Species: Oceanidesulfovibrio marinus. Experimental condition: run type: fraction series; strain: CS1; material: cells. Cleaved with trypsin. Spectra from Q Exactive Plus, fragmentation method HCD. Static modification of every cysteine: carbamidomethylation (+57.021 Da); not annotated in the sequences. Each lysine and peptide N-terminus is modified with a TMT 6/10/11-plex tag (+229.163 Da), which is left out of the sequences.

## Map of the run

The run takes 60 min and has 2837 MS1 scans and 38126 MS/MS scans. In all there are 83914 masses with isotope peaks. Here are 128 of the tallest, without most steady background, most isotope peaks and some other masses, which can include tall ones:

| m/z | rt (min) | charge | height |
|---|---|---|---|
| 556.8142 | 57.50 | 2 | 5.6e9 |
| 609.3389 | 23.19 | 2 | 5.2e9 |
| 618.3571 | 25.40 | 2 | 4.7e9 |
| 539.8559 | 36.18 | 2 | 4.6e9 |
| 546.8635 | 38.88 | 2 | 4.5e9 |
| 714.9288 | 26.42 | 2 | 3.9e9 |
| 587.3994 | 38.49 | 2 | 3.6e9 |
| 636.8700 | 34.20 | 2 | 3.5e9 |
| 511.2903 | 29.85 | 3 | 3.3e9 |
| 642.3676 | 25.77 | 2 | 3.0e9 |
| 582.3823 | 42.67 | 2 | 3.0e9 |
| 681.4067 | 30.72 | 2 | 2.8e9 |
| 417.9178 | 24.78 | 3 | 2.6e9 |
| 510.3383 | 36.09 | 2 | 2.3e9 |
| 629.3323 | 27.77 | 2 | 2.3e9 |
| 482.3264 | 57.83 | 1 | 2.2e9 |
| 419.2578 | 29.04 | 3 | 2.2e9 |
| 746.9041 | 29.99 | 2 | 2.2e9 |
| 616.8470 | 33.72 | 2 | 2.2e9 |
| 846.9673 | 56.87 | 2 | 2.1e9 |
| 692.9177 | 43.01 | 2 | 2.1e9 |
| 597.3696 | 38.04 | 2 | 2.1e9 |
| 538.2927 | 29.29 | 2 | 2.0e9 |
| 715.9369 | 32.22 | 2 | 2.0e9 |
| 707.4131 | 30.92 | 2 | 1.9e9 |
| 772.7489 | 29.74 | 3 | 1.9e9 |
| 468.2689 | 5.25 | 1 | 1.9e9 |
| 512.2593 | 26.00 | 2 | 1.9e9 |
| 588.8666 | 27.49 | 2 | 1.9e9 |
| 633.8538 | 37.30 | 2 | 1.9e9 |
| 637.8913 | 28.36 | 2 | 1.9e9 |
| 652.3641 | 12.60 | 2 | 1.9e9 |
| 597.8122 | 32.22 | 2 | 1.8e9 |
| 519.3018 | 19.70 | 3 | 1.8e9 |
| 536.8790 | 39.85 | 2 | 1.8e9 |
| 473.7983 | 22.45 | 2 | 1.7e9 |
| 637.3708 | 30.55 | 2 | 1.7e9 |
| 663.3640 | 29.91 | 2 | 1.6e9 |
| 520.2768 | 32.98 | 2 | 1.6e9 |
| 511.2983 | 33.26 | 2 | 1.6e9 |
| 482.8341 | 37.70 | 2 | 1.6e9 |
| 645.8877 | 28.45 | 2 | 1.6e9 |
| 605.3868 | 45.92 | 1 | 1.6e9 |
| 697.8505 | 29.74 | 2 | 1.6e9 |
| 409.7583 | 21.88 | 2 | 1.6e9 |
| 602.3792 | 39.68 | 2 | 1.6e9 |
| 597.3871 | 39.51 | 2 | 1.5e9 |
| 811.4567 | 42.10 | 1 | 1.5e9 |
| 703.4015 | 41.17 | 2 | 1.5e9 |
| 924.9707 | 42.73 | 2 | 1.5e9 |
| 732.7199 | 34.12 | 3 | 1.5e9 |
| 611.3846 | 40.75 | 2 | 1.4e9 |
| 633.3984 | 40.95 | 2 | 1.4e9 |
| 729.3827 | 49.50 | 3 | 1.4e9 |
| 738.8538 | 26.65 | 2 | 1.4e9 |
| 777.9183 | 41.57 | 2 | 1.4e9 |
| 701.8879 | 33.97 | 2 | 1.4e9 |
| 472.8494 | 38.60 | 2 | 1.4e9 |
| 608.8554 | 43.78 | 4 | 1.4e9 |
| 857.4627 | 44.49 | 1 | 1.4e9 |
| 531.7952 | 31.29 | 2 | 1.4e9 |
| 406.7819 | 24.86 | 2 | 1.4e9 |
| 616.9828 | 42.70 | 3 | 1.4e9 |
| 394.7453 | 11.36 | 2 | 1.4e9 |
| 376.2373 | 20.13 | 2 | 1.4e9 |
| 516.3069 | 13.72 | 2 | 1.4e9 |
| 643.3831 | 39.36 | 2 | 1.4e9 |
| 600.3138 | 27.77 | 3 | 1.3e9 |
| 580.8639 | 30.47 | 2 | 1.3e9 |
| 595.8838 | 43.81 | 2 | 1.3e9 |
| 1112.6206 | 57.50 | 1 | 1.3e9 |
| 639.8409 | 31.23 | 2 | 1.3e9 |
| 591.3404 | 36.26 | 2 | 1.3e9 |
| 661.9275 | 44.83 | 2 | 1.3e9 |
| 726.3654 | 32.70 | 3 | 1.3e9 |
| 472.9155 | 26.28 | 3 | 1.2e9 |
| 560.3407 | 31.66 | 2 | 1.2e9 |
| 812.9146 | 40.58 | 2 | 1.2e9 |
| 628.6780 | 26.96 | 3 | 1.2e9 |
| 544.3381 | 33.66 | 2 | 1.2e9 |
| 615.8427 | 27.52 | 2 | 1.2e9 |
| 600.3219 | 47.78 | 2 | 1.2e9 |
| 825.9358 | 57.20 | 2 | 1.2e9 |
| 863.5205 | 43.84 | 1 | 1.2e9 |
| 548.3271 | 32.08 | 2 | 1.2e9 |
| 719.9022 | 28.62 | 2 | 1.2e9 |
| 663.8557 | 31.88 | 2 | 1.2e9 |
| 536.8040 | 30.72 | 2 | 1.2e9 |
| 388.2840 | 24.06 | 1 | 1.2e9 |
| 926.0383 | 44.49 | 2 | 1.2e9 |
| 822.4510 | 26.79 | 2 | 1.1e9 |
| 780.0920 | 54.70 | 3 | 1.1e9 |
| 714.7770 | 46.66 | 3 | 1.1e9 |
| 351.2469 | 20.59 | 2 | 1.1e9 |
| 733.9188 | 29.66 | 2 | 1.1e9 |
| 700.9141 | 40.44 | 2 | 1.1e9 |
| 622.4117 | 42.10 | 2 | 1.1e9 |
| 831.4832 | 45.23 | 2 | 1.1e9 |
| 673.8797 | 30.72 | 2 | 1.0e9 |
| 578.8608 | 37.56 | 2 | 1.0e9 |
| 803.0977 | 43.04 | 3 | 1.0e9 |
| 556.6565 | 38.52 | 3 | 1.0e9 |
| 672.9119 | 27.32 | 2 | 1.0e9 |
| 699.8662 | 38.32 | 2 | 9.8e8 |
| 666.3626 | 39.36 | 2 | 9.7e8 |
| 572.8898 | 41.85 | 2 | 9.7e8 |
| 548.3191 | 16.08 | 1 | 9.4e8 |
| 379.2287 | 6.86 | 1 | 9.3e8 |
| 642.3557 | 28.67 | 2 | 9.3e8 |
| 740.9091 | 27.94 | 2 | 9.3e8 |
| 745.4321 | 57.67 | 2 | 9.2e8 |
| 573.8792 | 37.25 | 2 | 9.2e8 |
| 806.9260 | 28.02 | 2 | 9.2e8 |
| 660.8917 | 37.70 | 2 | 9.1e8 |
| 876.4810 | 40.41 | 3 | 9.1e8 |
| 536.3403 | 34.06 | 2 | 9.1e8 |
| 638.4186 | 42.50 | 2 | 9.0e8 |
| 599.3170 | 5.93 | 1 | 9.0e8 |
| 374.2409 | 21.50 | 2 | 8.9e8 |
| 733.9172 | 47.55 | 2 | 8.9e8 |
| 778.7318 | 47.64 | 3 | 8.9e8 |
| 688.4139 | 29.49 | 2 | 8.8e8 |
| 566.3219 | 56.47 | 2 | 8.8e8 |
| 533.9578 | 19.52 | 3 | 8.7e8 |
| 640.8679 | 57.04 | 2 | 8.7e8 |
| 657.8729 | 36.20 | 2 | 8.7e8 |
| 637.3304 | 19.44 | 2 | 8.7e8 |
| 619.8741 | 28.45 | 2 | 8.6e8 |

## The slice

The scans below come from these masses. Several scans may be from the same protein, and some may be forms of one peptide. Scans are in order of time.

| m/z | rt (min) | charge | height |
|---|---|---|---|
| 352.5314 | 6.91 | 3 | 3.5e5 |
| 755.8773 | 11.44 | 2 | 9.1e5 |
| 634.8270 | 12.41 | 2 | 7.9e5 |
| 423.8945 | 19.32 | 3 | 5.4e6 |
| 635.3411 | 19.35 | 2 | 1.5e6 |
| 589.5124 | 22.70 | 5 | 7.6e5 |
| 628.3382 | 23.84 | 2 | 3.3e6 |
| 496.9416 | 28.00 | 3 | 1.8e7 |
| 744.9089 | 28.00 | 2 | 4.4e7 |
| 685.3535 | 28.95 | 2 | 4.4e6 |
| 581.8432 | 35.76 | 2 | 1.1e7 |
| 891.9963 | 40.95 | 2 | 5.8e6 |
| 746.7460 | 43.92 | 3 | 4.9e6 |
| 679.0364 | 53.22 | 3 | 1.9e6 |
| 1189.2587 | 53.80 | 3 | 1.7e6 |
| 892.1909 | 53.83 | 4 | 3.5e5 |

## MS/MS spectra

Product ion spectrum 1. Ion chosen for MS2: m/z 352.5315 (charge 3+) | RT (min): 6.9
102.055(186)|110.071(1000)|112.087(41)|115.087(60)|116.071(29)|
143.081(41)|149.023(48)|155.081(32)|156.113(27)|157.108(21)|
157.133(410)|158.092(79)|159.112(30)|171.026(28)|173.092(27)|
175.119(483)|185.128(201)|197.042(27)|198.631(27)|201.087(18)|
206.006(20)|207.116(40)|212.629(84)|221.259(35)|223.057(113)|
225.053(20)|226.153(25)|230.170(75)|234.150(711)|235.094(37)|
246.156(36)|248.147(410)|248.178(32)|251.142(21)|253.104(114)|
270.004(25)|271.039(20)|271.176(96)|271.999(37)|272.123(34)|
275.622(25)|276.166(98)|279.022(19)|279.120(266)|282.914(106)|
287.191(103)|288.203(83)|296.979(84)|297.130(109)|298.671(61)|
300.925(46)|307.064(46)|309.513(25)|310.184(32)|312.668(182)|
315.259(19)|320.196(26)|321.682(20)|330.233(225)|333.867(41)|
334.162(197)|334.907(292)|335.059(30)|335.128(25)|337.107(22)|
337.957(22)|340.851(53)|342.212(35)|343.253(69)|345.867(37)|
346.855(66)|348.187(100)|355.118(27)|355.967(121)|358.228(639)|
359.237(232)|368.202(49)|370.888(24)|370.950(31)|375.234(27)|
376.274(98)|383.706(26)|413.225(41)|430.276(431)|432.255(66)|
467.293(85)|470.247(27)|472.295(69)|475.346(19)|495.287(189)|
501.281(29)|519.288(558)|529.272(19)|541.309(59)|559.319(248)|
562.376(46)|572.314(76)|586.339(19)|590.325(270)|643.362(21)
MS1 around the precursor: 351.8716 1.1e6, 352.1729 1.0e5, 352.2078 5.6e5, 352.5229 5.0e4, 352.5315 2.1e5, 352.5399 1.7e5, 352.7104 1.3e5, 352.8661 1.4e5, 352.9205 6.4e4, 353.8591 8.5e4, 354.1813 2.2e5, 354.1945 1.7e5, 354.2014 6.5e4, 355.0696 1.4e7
Rank 1: LENGHTR
Confidence in the match: firm
Peak identities:
  175.119 y(1)
  276.166 y(2)
  413.225 y(3)
  207.116 y(3)++
  470.247 y(4)
  343.253 b(1)
  472.295 b(2)
  586.339 b(3)
  643.362 b(4)
  157.108 y(1)-H2O
  158.092 y(1)-NH3
  315.259 a(1)
  346.855 precursor-NH3+++
  102.055 Imm-E
  110.071 Imm-H
  112.087 Imm-R-NH3
  230.170 tag ion
Apparently also in the isolation window: GAHEAAIR/3 at m/z 351.87, with y(2) 288.203, b(2) 358.228, y(3) 359.237, y(4) 430.276, b(3) 495.287, y(5) 559.319

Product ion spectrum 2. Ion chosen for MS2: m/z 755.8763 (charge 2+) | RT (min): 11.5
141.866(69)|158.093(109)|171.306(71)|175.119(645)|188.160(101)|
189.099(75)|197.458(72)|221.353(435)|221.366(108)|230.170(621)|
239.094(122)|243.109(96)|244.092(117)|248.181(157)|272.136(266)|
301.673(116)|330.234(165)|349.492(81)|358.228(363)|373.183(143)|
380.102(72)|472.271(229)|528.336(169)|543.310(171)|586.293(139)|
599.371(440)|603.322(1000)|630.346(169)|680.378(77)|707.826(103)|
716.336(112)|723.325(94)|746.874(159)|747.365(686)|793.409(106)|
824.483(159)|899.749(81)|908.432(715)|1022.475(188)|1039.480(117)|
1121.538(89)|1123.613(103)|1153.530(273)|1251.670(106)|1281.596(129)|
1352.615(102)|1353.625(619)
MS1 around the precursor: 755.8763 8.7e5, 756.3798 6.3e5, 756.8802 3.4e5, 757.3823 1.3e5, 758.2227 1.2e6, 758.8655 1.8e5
Rank 1: QNASYDNVTNR
Confidence in the match: firm
Peak identities:
  175.119 y(1)
  603.322 y(5)
  1039.480 y(9)
  1153.530 y(10)
  358.228 b(1)
  472.271 b(2)
  543.310 b(3)
  630.346 b(4)
  793.409 b(5)
  908.432 b(6)
  1022.475 b(7)
  1121.538 b(8)
  158.093 y(1)-NH3
  272.136 y(2)-NH3
  373.183 y(3)-NH3
  586.293 y(5)-NH3
  330.234 a(1)
  746.874 precursor-H2O++
  747.365 precursor-NH3++
  230.170 tag ion

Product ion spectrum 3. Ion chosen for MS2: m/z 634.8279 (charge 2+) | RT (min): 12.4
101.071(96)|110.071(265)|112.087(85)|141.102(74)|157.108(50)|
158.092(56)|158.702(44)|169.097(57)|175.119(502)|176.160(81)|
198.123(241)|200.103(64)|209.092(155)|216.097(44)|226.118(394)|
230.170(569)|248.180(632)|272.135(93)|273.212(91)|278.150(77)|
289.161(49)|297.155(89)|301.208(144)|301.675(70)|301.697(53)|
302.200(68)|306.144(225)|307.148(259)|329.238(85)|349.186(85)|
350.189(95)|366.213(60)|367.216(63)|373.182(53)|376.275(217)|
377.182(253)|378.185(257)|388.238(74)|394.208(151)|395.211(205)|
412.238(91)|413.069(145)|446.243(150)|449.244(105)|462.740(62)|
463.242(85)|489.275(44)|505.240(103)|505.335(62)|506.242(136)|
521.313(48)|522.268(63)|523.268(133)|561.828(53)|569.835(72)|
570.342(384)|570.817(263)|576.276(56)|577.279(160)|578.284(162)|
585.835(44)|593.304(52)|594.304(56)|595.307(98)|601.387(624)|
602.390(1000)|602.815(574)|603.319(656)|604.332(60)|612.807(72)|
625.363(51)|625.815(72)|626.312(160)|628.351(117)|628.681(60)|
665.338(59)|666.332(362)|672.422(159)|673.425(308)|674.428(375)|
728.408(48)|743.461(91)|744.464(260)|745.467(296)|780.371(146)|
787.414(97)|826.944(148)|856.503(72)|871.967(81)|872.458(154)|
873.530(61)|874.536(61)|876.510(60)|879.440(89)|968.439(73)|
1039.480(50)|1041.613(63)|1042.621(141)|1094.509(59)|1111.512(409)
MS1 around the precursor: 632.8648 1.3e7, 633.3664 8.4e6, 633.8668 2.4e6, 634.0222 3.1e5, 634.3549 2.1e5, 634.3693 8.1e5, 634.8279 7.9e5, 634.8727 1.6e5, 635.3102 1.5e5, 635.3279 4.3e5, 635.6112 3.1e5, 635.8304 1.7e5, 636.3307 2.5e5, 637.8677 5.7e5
Compared with scan 2, this peptide measures about 242.10 Da lighter. The peaks in common include scan 2's y(1) and y(5). Shifted by that mass: scan 2's b(3) to 301.208 (b(1) here), b(6) to 666.332 (b(4) here), b(7) to 780.371 (b(5) here), b(8) to 879.440 (b(6) here).
Rank 1: ASYDNVTNR
Confidence in the match: firm
Peak identities:
  175.119 y(1)
  289.161 y(2)
  489.275 y(4)
  603.319 y(5)
  968.439 y(8)
  301.208 b(1)
  388.238 b(2)
  666.332 b(4)
  780.371 b(5)
  879.440 b(6)
  157.108 y(1)-H2O
  158.092 y(1)-NH3
  272.135 y(2)-NH3
  373.182 y(3)-NH3
  273.212 a(1)
  625.815 precursor-H2O++
  626.312 precursor-NH3++
  112.087 Imm-R-NH3
  230.170 tag ion

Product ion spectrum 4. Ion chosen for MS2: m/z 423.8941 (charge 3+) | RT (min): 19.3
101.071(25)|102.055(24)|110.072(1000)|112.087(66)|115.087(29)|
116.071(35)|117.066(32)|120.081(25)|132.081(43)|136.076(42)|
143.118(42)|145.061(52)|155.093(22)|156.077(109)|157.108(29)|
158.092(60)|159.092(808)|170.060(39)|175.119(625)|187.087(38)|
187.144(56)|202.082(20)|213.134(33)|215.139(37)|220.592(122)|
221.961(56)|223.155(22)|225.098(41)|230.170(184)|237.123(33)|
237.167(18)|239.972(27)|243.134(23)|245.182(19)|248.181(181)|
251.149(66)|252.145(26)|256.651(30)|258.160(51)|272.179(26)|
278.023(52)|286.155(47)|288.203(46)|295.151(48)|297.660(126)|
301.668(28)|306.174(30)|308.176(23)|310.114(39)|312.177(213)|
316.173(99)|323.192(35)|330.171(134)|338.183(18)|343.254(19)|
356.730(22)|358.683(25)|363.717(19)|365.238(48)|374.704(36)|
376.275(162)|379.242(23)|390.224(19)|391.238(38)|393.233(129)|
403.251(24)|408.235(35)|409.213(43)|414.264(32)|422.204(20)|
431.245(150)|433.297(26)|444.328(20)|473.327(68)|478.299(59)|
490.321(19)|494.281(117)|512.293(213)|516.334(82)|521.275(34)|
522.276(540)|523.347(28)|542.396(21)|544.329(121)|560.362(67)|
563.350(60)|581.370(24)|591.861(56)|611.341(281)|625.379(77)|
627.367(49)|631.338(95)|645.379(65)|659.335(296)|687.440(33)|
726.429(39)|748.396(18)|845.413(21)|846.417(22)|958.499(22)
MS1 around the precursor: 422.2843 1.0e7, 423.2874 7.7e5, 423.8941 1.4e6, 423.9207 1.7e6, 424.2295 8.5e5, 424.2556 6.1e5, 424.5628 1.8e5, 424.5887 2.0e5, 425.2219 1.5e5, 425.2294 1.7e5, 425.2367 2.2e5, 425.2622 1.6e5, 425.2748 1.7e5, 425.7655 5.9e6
Rank 1: YEHWLHR
Confidence in the match: firm
Peak identities:
  175.119 y(1)
  312.177 y(2)
  213.134 y(3)++
  611.341 y(4)
  306.174 y(4)++
  748.396 y(5)
  374.704 y(5)++
  393.233 b(1)
  522.276 b(2)
  659.335 b(3)
  330.171 b(3)++
  845.413 b(4)
  958.499 b(5)
  157.108 y(1)-H2O
  158.092 y(1)-NH3
  295.151 y(2)-NH3
  408.235 y(3)-NH3
  297.660 y(4)-NH3++
  365.238 a(1)
  494.281 a(2)
  631.338 a(3)
  223.155 internal-LH-CO
  251.149 internal-LH
  102.055 Imm-E
  110.072 Imm-H
  112.087 Imm-R-NH3
  136.076 Imm-Y
  159.092 Imm-W
  230.170 tag ion
  846.417 b(4) isotope
Apparently also in the isolation window: SGGITISHLR/3 at m/z 423.92, with y(2) 288.203, b(3) 431.245, y(4) 512.293, b(4) 544.329, y(5) 625.379, b(5) 645.379, y(6) 726.429

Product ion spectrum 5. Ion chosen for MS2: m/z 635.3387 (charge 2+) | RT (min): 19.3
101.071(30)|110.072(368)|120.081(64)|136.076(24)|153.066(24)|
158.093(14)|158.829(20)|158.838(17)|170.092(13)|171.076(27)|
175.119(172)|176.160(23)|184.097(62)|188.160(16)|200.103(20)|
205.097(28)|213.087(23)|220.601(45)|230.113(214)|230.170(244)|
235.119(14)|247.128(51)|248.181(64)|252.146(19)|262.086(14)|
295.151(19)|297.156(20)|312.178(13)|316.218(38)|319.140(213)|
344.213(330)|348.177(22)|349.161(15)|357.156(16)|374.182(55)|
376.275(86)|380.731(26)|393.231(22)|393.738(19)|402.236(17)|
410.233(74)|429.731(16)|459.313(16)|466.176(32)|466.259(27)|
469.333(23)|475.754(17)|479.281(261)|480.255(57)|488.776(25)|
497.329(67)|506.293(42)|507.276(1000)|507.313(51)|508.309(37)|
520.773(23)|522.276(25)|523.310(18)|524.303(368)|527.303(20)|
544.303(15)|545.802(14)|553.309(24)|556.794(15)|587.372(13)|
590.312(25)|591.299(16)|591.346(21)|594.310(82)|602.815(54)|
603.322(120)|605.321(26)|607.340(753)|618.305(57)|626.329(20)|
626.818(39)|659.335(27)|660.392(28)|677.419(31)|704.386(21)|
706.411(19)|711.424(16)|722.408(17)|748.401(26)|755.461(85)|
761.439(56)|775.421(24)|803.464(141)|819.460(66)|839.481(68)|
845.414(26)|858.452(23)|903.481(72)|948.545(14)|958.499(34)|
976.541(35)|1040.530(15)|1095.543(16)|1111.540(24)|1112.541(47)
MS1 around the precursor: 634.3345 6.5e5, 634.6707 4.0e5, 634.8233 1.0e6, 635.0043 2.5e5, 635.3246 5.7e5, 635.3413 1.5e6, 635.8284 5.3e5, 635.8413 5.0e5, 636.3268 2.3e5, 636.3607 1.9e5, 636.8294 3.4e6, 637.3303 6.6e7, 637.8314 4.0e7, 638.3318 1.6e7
The same neutral mass as scan 4, at another charge and at about the same time. The peaks in common include that scan's b(1), b(2), b(3), b(4), b(5), y(1), y(2) and y(5).
Rank 1: YEHWLHR
Confidence in the match: good
Peak identities:
  175.119 y(1)
  312.178 y(2)
  748.401 y(5)
  393.231 b(1)
  522.276 b(2)
  659.335 b(3)
  845.414 b(4)
  958.499 b(5)
  158.093 y(1)-NH3
  295.151 y(2)-NH3
  594.310 y(4)-NH3
  626.329 precursor-H2O++
  626.818 precursor-NH3++
  110.072 Imm-H
  136.076 Imm-Y
  230.170 tag ion

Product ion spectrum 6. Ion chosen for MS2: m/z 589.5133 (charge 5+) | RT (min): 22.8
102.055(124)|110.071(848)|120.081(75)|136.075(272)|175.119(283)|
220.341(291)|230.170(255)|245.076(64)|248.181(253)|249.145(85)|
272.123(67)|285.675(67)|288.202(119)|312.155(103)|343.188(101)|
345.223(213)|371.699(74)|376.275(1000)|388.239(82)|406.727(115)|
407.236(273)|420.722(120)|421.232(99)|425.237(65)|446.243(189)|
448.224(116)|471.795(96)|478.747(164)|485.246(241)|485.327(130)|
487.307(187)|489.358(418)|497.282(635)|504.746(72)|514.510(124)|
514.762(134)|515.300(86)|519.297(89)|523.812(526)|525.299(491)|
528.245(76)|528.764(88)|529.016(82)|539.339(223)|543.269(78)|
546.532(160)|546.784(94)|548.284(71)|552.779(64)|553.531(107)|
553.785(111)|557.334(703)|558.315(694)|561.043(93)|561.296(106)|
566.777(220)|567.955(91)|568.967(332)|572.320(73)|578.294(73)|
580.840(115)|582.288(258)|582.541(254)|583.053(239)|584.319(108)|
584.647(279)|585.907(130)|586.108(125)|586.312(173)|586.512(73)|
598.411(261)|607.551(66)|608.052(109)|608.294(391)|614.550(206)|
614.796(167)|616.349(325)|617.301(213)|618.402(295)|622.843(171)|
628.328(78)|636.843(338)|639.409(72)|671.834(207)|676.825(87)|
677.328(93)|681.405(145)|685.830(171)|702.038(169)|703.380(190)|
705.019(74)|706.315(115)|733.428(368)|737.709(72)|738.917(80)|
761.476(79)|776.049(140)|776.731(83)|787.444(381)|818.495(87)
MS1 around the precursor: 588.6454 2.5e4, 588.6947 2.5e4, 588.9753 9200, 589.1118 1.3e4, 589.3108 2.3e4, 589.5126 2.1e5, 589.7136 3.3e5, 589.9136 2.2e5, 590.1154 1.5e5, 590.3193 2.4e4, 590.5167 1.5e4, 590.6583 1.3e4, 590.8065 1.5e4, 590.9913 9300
Rank 1: GTVESHEYTHPDKDGVDELK
Confidence in the match: firm
Peak identities:
  376.275 y(1)
  489.358 y(2)
  618.402 y(3)
  733.428 y(4)
  681.405 y(8)++
  738.917 y(9)++
  787.444 y(10)++
  525.299 y(10)+++
  702.038 y(14)+++
  776.731 y(16)+++
  388.239 b(2)
  487.307 b(3)
  616.349 b(4)
  703.380 b(5)
  420.722 b(6)++
  485.246 b(7)++
  566.777 b(8)++
  617.301 b(9)++
  685.830 b(10)++
  528.245 b(12)+++
  737.709 b(16)+++
  776.049 b(17)+++
  608.294 b(9)-H2O++
  676.825 b(10)-H2O++
  585.907 precursor-H2O^5
  586.108 precursor-NH3^5
  272.123 internal-DGV
  102.055 Imm-E
  110.071 Imm-H
  136.075 Imm-Y
  230.170 tag ion
  586.312 precursor-NH3^5 isotope
  586.512 precursor-NH3^5 2nd isotope
  677.328 b(10)-H2O++ isotope

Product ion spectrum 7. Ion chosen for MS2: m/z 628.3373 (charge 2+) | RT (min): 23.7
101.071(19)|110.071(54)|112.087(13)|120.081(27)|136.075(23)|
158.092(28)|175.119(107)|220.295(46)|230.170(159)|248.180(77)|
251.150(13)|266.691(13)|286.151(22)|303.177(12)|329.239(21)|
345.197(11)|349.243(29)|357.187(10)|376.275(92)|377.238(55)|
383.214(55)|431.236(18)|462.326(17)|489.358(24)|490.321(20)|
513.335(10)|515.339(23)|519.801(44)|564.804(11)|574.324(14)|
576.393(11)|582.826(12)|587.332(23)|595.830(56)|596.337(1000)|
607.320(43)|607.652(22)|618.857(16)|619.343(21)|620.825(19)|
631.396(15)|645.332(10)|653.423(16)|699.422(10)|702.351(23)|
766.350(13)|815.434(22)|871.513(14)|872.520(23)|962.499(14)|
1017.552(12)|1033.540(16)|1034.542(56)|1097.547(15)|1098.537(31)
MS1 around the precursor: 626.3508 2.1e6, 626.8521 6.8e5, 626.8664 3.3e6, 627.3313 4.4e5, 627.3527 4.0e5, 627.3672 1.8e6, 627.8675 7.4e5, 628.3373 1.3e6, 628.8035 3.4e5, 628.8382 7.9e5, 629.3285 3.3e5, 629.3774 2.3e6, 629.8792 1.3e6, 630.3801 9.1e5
Rank 1: FIGTSM(ox)AGAR
Confidence in the match: good
Peak identities:
  175.119 y(1)
  303.177 y(3)
  766.350 y(8)
  377.238 b(1)
  490.321 b(2)
  158.092 y(1)-NH3
  286.151 y(3)-NH3
  357.187 y(4)-NH3
  645.332 y(7)-CH4SO
  702.351 y(8)-CH4SO
  815.434 y(9)-CH4SO
  1017.552 b(9)-CH4SO
  349.243 a(1)
  462.326 a(2)
  596.337 precursor-CH4SO++
  112.087 Imm-R-NH3
  120.081 Imm-F
  230.170 tag ion

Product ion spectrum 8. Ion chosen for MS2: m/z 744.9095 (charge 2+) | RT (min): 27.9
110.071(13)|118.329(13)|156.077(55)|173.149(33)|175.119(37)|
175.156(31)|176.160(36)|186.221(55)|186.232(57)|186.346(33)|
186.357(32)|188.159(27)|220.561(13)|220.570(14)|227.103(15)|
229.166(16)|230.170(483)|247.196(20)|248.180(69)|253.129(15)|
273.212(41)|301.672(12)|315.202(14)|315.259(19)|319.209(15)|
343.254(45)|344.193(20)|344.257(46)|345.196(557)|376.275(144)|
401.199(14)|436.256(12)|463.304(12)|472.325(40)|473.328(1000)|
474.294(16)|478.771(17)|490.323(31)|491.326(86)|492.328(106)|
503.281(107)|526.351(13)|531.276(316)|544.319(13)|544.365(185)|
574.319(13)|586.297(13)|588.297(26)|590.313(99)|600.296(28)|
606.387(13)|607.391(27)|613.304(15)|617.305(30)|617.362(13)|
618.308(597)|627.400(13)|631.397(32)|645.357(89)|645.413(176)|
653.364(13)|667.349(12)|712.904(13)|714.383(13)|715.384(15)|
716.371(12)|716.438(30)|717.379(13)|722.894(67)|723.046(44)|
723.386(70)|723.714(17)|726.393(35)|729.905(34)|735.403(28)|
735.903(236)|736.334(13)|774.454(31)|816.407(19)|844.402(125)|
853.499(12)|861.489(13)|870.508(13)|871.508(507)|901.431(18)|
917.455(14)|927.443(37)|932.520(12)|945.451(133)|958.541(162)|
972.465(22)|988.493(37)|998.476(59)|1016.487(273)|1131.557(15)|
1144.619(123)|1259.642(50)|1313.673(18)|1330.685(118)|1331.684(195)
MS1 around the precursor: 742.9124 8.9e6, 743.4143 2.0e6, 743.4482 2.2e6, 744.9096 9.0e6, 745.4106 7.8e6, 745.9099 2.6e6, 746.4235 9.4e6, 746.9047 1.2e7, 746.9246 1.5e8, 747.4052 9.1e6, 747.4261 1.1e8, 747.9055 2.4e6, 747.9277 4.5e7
Rank 1: DWSPETAPK
Confidence in the match: firm
Peak identities:
  376.275 y(1)
  473.328 y(2)
  544.365 y(3)
  645.413 y(4)
  774.454 y(5)
  871.508 y(6)
  436.256 y(6)++
  958.541 y(7)
  1144.619 y(8)
  345.196 b(1)
  531.276 b(2)
  618.308 b(3)
  844.402 b(5)
  945.451 b(6)
  1016.487 b(7)
  526.351 y(3)-H2O
  627.400 y(4)-H2O
  853.499 y(6)-H2O
  600.296 b(3)-H2O
  927.443 b(6)-H2O
  998.476 b(7)-H2O
  503.281 a(2)
  590.313 a(3)
  816.407 a(5)
  917.455 a(6)
  988.493 a(7)
  735.903 precursor-H2O++
  227.103 internal-PE
  230.170 tag ion

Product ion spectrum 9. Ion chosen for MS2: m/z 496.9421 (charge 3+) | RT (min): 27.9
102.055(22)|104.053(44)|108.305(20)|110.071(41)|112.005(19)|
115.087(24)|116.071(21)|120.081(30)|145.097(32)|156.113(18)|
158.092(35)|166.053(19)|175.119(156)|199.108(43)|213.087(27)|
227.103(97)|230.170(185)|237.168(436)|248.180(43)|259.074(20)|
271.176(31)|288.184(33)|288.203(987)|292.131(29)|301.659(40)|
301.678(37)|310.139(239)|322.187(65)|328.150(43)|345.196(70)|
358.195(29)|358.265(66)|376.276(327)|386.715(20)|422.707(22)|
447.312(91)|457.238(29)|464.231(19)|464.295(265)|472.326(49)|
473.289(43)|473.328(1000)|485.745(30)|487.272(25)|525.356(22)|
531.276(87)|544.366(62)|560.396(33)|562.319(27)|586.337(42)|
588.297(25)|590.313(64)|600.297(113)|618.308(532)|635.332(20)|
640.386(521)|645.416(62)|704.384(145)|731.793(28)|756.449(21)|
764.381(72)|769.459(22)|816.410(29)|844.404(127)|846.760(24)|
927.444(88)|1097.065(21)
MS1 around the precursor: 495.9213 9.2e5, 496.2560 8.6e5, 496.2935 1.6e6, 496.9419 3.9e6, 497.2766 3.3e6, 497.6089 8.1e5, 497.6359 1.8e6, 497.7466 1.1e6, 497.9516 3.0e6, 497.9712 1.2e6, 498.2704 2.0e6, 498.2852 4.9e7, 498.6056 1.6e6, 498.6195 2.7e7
Same neutral mass as scan 8, at another charge and at about the same time. Recurring here: that scan's b(1), b(2), b(3), b(5), y(1), y(2), y(3) and y(4).
Rank 1: DWSPETAPK
Confidence in the match: firm
Peak identities:
  376.276 y(1)
  473.328 y(2)
  237.168 y(2)++
  544.366 y(3)
  645.416 y(4)
  345.196 b(1)
  531.276 b(2)
  618.308 b(3)
  844.404 b(5)
  358.265 y(1)-H2O
  756.449 y(5)-H2O
  600.297 b(3)-H2O
  927.444 b(6)-H2O
  590.313 a(3)
  816.410 a(5)
  199.108 internal-PE-CO
  227.103 internal-PE
  310.139 internal-PET-H2O
  328.150 internal-PET
  102.055 Imm-E
  230.170 tag ion

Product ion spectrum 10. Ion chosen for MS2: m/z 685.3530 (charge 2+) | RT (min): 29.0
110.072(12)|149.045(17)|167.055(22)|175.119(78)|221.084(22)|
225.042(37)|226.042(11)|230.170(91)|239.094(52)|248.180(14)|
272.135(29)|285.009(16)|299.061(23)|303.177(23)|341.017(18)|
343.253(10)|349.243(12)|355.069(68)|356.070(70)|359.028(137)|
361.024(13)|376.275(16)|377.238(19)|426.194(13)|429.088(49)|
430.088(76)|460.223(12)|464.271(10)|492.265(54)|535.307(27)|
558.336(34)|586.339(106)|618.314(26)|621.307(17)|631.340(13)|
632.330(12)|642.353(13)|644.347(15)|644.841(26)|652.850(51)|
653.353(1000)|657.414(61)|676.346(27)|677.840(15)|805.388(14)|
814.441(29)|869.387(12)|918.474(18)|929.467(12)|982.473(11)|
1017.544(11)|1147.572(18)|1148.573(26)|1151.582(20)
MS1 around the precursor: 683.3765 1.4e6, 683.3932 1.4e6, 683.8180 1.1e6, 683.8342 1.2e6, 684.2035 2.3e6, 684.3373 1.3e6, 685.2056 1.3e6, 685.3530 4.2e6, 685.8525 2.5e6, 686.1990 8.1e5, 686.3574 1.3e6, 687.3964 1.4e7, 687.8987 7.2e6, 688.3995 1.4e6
Rank 1: FDETM(ox)LVNR
Confidence in the match: good
Peak identities:
  175.119 y(1)
  377.238 b(1)
  492.265 b(2)
  621.307 b(3)
  869.387 b(5)
  982.473 b(6)
  272.135 y(2)-NH3
  814.441 y(7)-CH4SO
  929.467 y(8)-CH4SO
  805.388 b(5)-CH4SO
  918.474 b(6)-CH4SO
  1017.544 b(7)-CH4SO
  349.243 a(1)
  464.271 a(2)
  653.353 precursor-CH4SO++
  676.346 precursor-H2O++
  230.170 tag ion

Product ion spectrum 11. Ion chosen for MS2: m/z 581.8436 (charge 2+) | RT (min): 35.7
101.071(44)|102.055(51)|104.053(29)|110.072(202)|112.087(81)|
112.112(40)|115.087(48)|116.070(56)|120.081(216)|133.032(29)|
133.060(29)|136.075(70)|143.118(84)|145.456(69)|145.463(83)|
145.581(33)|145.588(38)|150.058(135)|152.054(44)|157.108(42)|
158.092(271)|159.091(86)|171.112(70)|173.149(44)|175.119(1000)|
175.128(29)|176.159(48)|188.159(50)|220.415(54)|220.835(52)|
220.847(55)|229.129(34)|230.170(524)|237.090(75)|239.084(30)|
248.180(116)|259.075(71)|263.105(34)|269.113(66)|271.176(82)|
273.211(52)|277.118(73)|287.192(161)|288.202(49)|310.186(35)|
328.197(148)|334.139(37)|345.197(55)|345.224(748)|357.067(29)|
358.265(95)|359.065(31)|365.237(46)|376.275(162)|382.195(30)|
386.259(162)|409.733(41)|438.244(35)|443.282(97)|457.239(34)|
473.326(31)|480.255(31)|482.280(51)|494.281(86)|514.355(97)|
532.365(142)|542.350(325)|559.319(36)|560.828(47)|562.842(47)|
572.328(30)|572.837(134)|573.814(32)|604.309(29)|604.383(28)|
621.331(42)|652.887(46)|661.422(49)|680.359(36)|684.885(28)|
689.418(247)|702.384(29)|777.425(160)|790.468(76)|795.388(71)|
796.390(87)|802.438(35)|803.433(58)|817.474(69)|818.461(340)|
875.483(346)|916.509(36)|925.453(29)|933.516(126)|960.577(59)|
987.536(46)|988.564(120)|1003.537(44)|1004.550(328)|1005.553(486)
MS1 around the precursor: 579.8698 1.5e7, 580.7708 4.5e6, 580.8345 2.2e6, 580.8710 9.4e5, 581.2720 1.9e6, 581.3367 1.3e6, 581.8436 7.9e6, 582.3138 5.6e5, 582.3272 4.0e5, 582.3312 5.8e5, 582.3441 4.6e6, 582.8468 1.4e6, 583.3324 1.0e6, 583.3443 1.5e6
Rank 1: GVGVFEGIR
Confidence in the match: firm
Peak identities:
  175.119 y(1)
  288.202 y(2)
  345.224 y(3)
  621.331 y(5)
  777.425 y(7)
  287.192 b(1)
  386.259 b(2)
  443.282 b(3)
  542.350 b(4)
  689.418 b(5)
  818.461 b(6)
  875.483 b(7)
  988.564 b(8)
  157.108 y(1)-H2O
  158.092 y(1)-NH3
  271.176 y(2)-NH3
  328.197 y(3)-NH3
  457.239 y(4)-NH3
  604.309 y(5)-NH3
  358.265 a(2)
  514.355 a(4)
  661.422 a(5)
  790.468 a(6)
  960.577 a(8)
  572.837 precursor-H2O++
  143.118 internal-GI-CO
  171.112 internal-GI
  277.118 internal-FE
  334.139 internal-FEG
  102.055 Imm-E
  112.087 Imm-R-NH3
  120.081 Imm-F
  230.170 tag ion

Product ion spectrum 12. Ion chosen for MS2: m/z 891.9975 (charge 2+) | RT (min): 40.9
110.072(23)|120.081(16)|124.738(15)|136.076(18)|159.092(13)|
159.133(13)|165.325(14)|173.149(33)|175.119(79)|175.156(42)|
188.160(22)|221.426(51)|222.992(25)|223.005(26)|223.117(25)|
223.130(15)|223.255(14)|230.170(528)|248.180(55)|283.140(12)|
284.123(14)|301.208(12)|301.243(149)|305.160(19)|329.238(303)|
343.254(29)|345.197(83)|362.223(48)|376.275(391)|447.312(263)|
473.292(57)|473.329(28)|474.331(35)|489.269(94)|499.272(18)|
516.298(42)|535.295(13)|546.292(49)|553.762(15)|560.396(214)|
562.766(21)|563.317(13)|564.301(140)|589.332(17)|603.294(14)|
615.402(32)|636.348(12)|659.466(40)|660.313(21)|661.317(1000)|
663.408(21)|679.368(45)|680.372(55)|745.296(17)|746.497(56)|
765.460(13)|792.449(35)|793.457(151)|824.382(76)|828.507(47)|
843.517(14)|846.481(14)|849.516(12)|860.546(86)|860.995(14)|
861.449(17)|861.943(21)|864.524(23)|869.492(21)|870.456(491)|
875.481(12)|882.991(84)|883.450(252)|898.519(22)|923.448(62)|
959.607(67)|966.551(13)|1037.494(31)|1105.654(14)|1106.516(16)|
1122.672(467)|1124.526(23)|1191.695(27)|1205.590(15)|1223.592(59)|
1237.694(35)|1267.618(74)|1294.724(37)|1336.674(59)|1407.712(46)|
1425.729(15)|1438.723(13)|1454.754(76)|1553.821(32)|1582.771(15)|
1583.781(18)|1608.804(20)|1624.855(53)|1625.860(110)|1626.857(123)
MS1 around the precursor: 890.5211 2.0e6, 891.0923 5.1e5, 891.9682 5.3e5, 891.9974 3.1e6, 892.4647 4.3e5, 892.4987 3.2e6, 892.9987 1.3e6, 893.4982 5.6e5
Rank 1: VCGN(deam)YVNSVLAK
Confidence in the match: firm
Peak identities:
  376.275 y(1)
  447.312 y(2)
  560.396 y(3)
  659.466 y(4)
  746.497 y(5)
  860.546 y(6)
  959.607 y(7)
  1122.672 y(8)
  1237.694 y(9)
  1294.724 y(10)
  1454.754 y(11)
  329.238 b(1)
  489.269 b(2)
  546.292 b(3)
  661.317 b(4)
  824.382 b(5)
  923.448 b(6)
  1037.494 b(7)
  1124.526 b(8)
  1223.592 b(9)
  1336.674 b(10)
  1407.712 b(11)
  843.517 y(6)-NH3
  1105.654 y(8)-NH3
  1106.516 b(8)-H2O
  1205.590 b(9)-H2O
  301.243 a(1)
  882.991 precursor-H2O++
  136.076 Imm-Y
  230.170 tag ion

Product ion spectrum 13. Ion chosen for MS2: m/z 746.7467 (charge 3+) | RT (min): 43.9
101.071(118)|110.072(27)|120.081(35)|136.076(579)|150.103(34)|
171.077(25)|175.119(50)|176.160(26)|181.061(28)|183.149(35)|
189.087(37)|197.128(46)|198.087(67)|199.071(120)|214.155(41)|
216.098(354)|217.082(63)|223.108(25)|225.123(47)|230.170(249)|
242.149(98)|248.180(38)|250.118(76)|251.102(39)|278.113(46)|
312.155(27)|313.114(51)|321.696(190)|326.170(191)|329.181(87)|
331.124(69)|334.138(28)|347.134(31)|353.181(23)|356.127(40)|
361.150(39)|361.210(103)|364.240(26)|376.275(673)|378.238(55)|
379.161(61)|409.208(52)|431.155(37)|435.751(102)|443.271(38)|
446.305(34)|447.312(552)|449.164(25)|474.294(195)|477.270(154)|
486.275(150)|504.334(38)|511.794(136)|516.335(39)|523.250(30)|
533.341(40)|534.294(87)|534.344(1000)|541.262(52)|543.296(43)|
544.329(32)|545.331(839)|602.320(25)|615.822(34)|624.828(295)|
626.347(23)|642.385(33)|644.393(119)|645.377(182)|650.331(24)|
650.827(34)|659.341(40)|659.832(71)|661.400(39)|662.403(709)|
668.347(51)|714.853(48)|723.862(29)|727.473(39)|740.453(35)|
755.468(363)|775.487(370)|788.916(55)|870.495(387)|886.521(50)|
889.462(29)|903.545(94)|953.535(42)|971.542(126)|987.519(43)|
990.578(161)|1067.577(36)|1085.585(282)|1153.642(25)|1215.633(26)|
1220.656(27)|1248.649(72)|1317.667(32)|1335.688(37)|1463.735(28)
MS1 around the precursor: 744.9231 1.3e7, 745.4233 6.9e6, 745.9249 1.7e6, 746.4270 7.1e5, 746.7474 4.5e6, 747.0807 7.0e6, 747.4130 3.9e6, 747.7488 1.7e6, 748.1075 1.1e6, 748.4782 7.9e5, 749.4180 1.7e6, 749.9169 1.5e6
Rank 1: MIAPIDTNYSQLQSAK
Confidence in the match: firm
Peak identities:
  376.275 y(1)
  447.312 y(2)
  534.344 y(3)
  662.403 y(4)
  775.487 y(5)
  903.545 y(6)
  990.578 y(7)
  1153.642 y(8)
  361.210 b(1)
  474.294 b(2)
  545.331 b(3)
  642.385 b(4)
  755.468 b(5)
  870.495 b(6)
  971.542 b(7)
  1085.585 b(8)
  1248.649 b(9)
  1335.688 b(10)
  1463.735 b(11)
  516.335 y(3)-H2O
  644.393 y(4)-H2O
  645.377 y(4)-NH3
  886.521 y(6)-NH3
  443.271 y(6)-H2O++
  953.535 b(7)-H2O
  1067.577 b(8)-H2O
  1317.667 b(10)-H2O
  727.473 a(5)
  1220.656 a(9)
  189.087 internal-DT-CO
  198.087 internal-TN-H2O
  199.071 internal-DT-H2O
  214.155 internal-QL-CO
  216.098 internal-TN
  217.082 internal-DT
  223.108 internal-YS-CO
  242.149 internal-QL
  250.118 internal-NY-CO
  251.102 internal-YS
  278.113 internal-NY
  313.114 internal-DTN-H2O
  326.170 internal-PID
  329.181 internal-SQL
  331.124 internal-DTN
  361.150 internal-TNY-H2O
  379.161 internal-TNY
  541.262 internal-PIDTN
  101.071 Imm-Q
  136.076 Imm-Y
  230.170 tag ion

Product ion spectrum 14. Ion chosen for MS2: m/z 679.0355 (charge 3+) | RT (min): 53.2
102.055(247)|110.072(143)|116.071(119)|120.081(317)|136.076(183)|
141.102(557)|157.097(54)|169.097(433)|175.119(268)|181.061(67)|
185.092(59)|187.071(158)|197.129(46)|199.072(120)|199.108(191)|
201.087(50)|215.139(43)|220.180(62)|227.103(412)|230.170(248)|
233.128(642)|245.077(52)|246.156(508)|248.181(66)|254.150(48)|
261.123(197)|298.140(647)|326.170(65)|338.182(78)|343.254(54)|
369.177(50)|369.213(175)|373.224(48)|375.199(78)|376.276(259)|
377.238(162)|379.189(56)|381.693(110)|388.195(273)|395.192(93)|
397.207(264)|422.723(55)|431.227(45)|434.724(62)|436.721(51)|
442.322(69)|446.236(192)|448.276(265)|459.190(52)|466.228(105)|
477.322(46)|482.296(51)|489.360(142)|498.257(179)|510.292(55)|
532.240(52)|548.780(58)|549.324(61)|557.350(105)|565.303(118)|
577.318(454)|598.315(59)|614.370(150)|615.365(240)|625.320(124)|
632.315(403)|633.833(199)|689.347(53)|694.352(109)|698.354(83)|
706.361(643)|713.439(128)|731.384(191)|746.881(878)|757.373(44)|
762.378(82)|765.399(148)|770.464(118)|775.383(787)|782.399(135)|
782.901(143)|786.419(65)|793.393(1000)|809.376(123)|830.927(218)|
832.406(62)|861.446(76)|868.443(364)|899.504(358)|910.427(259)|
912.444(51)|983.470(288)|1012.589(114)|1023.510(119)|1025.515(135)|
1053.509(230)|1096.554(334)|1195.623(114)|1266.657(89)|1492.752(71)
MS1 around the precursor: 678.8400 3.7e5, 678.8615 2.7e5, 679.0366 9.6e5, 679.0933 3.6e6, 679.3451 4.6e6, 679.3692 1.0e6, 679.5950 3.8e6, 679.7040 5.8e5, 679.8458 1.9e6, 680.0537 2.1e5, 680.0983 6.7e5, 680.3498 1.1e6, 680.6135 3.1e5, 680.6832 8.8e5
Rank 1: none found
A peptide near this m/z would explain some peaks: FAEESPYPAPEAVLDHVWAEAR/4 at m/z 679.09, with y(1) 175.119, y(2) 246.156, y(3) 375.199, y(4) 446.236, b(2) 448.276, b(3) 577.318, y(5) 632.315, b(4) 706.361, y(6) 731.384, b(5) 793.393, y(7) 868.443, y(8) 983.470, b(7) 1053.509, y(9) 1096.554, y(10) 1195.623, y(11) 1266.657, y(13) 1492.752

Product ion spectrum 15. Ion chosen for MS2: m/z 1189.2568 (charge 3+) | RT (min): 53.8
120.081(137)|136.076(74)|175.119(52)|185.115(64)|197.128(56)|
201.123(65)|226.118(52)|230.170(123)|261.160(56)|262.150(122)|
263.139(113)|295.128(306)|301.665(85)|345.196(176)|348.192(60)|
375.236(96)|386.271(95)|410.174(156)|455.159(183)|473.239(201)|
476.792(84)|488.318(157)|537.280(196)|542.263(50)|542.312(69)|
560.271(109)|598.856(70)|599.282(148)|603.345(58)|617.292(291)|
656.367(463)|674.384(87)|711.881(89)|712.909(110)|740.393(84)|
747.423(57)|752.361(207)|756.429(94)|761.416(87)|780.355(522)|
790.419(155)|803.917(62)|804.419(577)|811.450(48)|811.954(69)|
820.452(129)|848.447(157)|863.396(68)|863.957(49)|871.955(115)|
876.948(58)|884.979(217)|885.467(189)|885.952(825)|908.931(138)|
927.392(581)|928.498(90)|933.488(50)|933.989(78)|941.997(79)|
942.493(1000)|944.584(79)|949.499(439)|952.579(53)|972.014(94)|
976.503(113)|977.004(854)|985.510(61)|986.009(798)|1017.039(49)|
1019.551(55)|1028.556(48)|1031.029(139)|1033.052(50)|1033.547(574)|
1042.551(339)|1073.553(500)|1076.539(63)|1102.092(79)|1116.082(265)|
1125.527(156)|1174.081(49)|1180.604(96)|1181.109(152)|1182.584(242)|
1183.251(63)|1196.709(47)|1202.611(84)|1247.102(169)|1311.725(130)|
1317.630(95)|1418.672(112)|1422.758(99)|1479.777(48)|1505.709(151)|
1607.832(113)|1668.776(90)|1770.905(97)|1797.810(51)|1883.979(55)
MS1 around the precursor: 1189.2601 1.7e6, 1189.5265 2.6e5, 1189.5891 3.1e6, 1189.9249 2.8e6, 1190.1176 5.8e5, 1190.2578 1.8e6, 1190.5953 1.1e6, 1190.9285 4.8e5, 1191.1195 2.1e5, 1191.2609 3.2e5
Rank 1: RPNLLEMLDLSQEEYSTDEPQSSADLLSR
Confidence in the match: firm
Peak identities:
  175.119 y(1)
  262.150 y(2)
  375.236 y(3)
  488.318 y(4)
  603.345 y(5)
  674.384 y(6)
  761.416 y(7)
  848.447 y(8)
  976.503 y(9)
  1073.553 y(10)
  537.280 y(10)++
  1202.611 y(11)
  1317.630 y(12)
  1418.672 y(13)
  1505.709 y(14)
  1668.776 y(15)
  1797.810 y(16)
  386.271 b(1)
  952.579 b(6)
  476.792 b(6)++
  542.312 b(7)++
  1196.709 b(8)
  598.856 b(8)++
  1311.725 b(9)
  656.367 b(9)++
  712.909 b(10)++
  756.429 b(11)++
  820.452 b(12)++
  884.979 b(13)++
  949.499 b(14)++
  1031.029 b(15)++
  1182.584 b(18)++
  1247.102 b(19)++
  747.423 b(11)-H2O++
  811.450 b(12)-H2O++
  1174.081 b(18)-NH3++
  1183.251 precursor-H2O+++
  473.239 internal-MLDL
  136.076 Imm-Y
  230.170 tag ion
  811.954 b(12)-H2O++ isotope
Apparently also in the isolation window: DKLEEEGYGQYLSLFE/2 at m/z 1189.61, with y(2) 295.128, b(4) 944.584, b(8) 1422.758, b(9) 1479.777, b(10) 1607.832, b(11) 1770.905, b(12) 1883.979

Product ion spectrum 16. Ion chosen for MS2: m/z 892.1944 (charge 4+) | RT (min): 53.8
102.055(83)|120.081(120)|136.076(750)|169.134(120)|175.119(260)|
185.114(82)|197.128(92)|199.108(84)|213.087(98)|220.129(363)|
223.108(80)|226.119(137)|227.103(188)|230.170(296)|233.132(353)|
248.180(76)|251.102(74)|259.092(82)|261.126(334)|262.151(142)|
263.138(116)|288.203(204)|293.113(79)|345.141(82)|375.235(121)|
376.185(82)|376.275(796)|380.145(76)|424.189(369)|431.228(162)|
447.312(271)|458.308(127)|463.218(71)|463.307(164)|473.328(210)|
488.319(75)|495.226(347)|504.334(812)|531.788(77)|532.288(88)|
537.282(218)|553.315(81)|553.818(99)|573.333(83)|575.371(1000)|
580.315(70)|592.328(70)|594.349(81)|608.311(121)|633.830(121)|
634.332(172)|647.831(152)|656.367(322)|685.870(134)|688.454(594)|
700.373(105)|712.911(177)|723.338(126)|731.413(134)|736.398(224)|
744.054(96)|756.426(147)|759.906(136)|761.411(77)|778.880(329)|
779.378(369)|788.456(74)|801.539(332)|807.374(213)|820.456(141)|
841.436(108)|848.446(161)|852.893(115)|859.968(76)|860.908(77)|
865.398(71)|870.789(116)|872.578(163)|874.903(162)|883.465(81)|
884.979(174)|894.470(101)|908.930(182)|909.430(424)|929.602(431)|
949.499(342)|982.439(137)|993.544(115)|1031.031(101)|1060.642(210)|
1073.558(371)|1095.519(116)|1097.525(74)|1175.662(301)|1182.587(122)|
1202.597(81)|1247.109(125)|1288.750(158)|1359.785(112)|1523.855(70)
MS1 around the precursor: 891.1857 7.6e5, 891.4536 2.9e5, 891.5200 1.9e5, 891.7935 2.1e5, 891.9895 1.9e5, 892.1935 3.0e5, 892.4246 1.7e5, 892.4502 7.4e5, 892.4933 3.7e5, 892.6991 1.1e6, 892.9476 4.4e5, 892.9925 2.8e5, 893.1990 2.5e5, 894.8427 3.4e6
The same neutral mass as scan 15, at another charge and at about the same time. Recurring here: scan 15's y(2), y(3), y(4), y(7), y(8), y(10), y(10)++ and y(11).
Rank 1: RPNLLEMLDLSQEEYSTDEPQSSADLLSR
Confidence in the match: firm
Peak identities:
  175.119 y(1)
  262.151 y(2)
  375.235 y(3)
  488.319 y(4)
  761.411 y(7)
  848.446 y(8)
  1073.558 y(10)
  537.282 y(10)++
  1202.597 y(11)
  656.367 b(9)++
  712.911 b(10)++
  756.426 b(11)++
  820.456 b(12)++
  884.979 b(13)++
  949.499 b(14)++
  1031.031 b(15)++
  1182.587 b(18)++
  1247.109 b(19)++
  345.141 internal-SQE
  380.145 internal-EYS
  102.055 Imm-E
  136.076 Imm-Y
  230.170 tag ion

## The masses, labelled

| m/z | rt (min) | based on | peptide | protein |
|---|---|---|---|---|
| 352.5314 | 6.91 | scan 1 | LENGHTR | Uncharacterized protein (A0ABX6NGH8) |
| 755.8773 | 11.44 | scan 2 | QNASYDNVTNR | Uncharacterized protein (A0ABX6NGH8) |
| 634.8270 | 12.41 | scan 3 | ASYDNVTNR | Uncharacterized protein (A0ABX6NGH8) |
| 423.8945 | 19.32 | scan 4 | YEHWLHR | ilvE |
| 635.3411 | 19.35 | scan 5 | YEHWLHR | ilvE |
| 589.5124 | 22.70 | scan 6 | GTVESHEYTHPDKDGVDELK | Uncharacterized protein (A0ABX6NGH8) |
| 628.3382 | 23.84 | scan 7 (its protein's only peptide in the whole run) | FIGTSM(ox)AGAR | Ig-like domain-containing protein (A0ABX6NC27) (rests on one peptide) |
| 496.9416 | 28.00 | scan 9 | DWSPETAPK | Hydroxyacid dehydrogenase (A0ABX6NIK8) |
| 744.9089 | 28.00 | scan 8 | DWSPETAPK | Hydroxyacid dehydrogenase (A0ABX6NIK8) |
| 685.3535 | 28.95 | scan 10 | FDETM(ox)LVNR | Hydroxyacid dehydrogenase (A0ABX6NIK8) |
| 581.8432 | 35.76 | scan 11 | GVGVFEGIR | ilvE |
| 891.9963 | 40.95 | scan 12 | VCGN(deam)YVNSVLAK | ilvE |
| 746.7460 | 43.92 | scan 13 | MIAPIDTNYSQLQSAK | Uncharacterized protein (A0ABX6NGH8) |
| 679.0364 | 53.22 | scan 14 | not assigned | - |
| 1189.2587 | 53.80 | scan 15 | RPNLLEMLDLSQEEYSTDEPQSSADLLSR | Uncharacterized protein (A0ABX6NGH8) |
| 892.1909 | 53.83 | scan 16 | RPNLLEMLDLSQEEYSTDEPQSSADLLSR | Uncharacterized protein (A0ABX6NGH8) |

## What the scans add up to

- Scans 1, 2, 3, 6, 13, 15 and 16: 6 peptides of Uncharacterized protein (E8L03_09995, A0ABX6NGH8). These scans cover residues 1-16, 88-94, 244-254, 345-373 and 483-502 of its 568 residues.
- Scans 4, 5, 11 and 12: 3 peptides of Branched-chain-amino-acid aminotransferase (ilvE, A0A6P1ZGY0). These scans cover residues 32-40, 160-171 and 297-303 of its 306 residues.
- Scans 8, 9 and 10: 2 peptides of Hydroxyacid dehydrogenase (E8L03_11145, A0ABX6NIK8). These scans cover residues 147-155 and 423-431 of its 436 residues.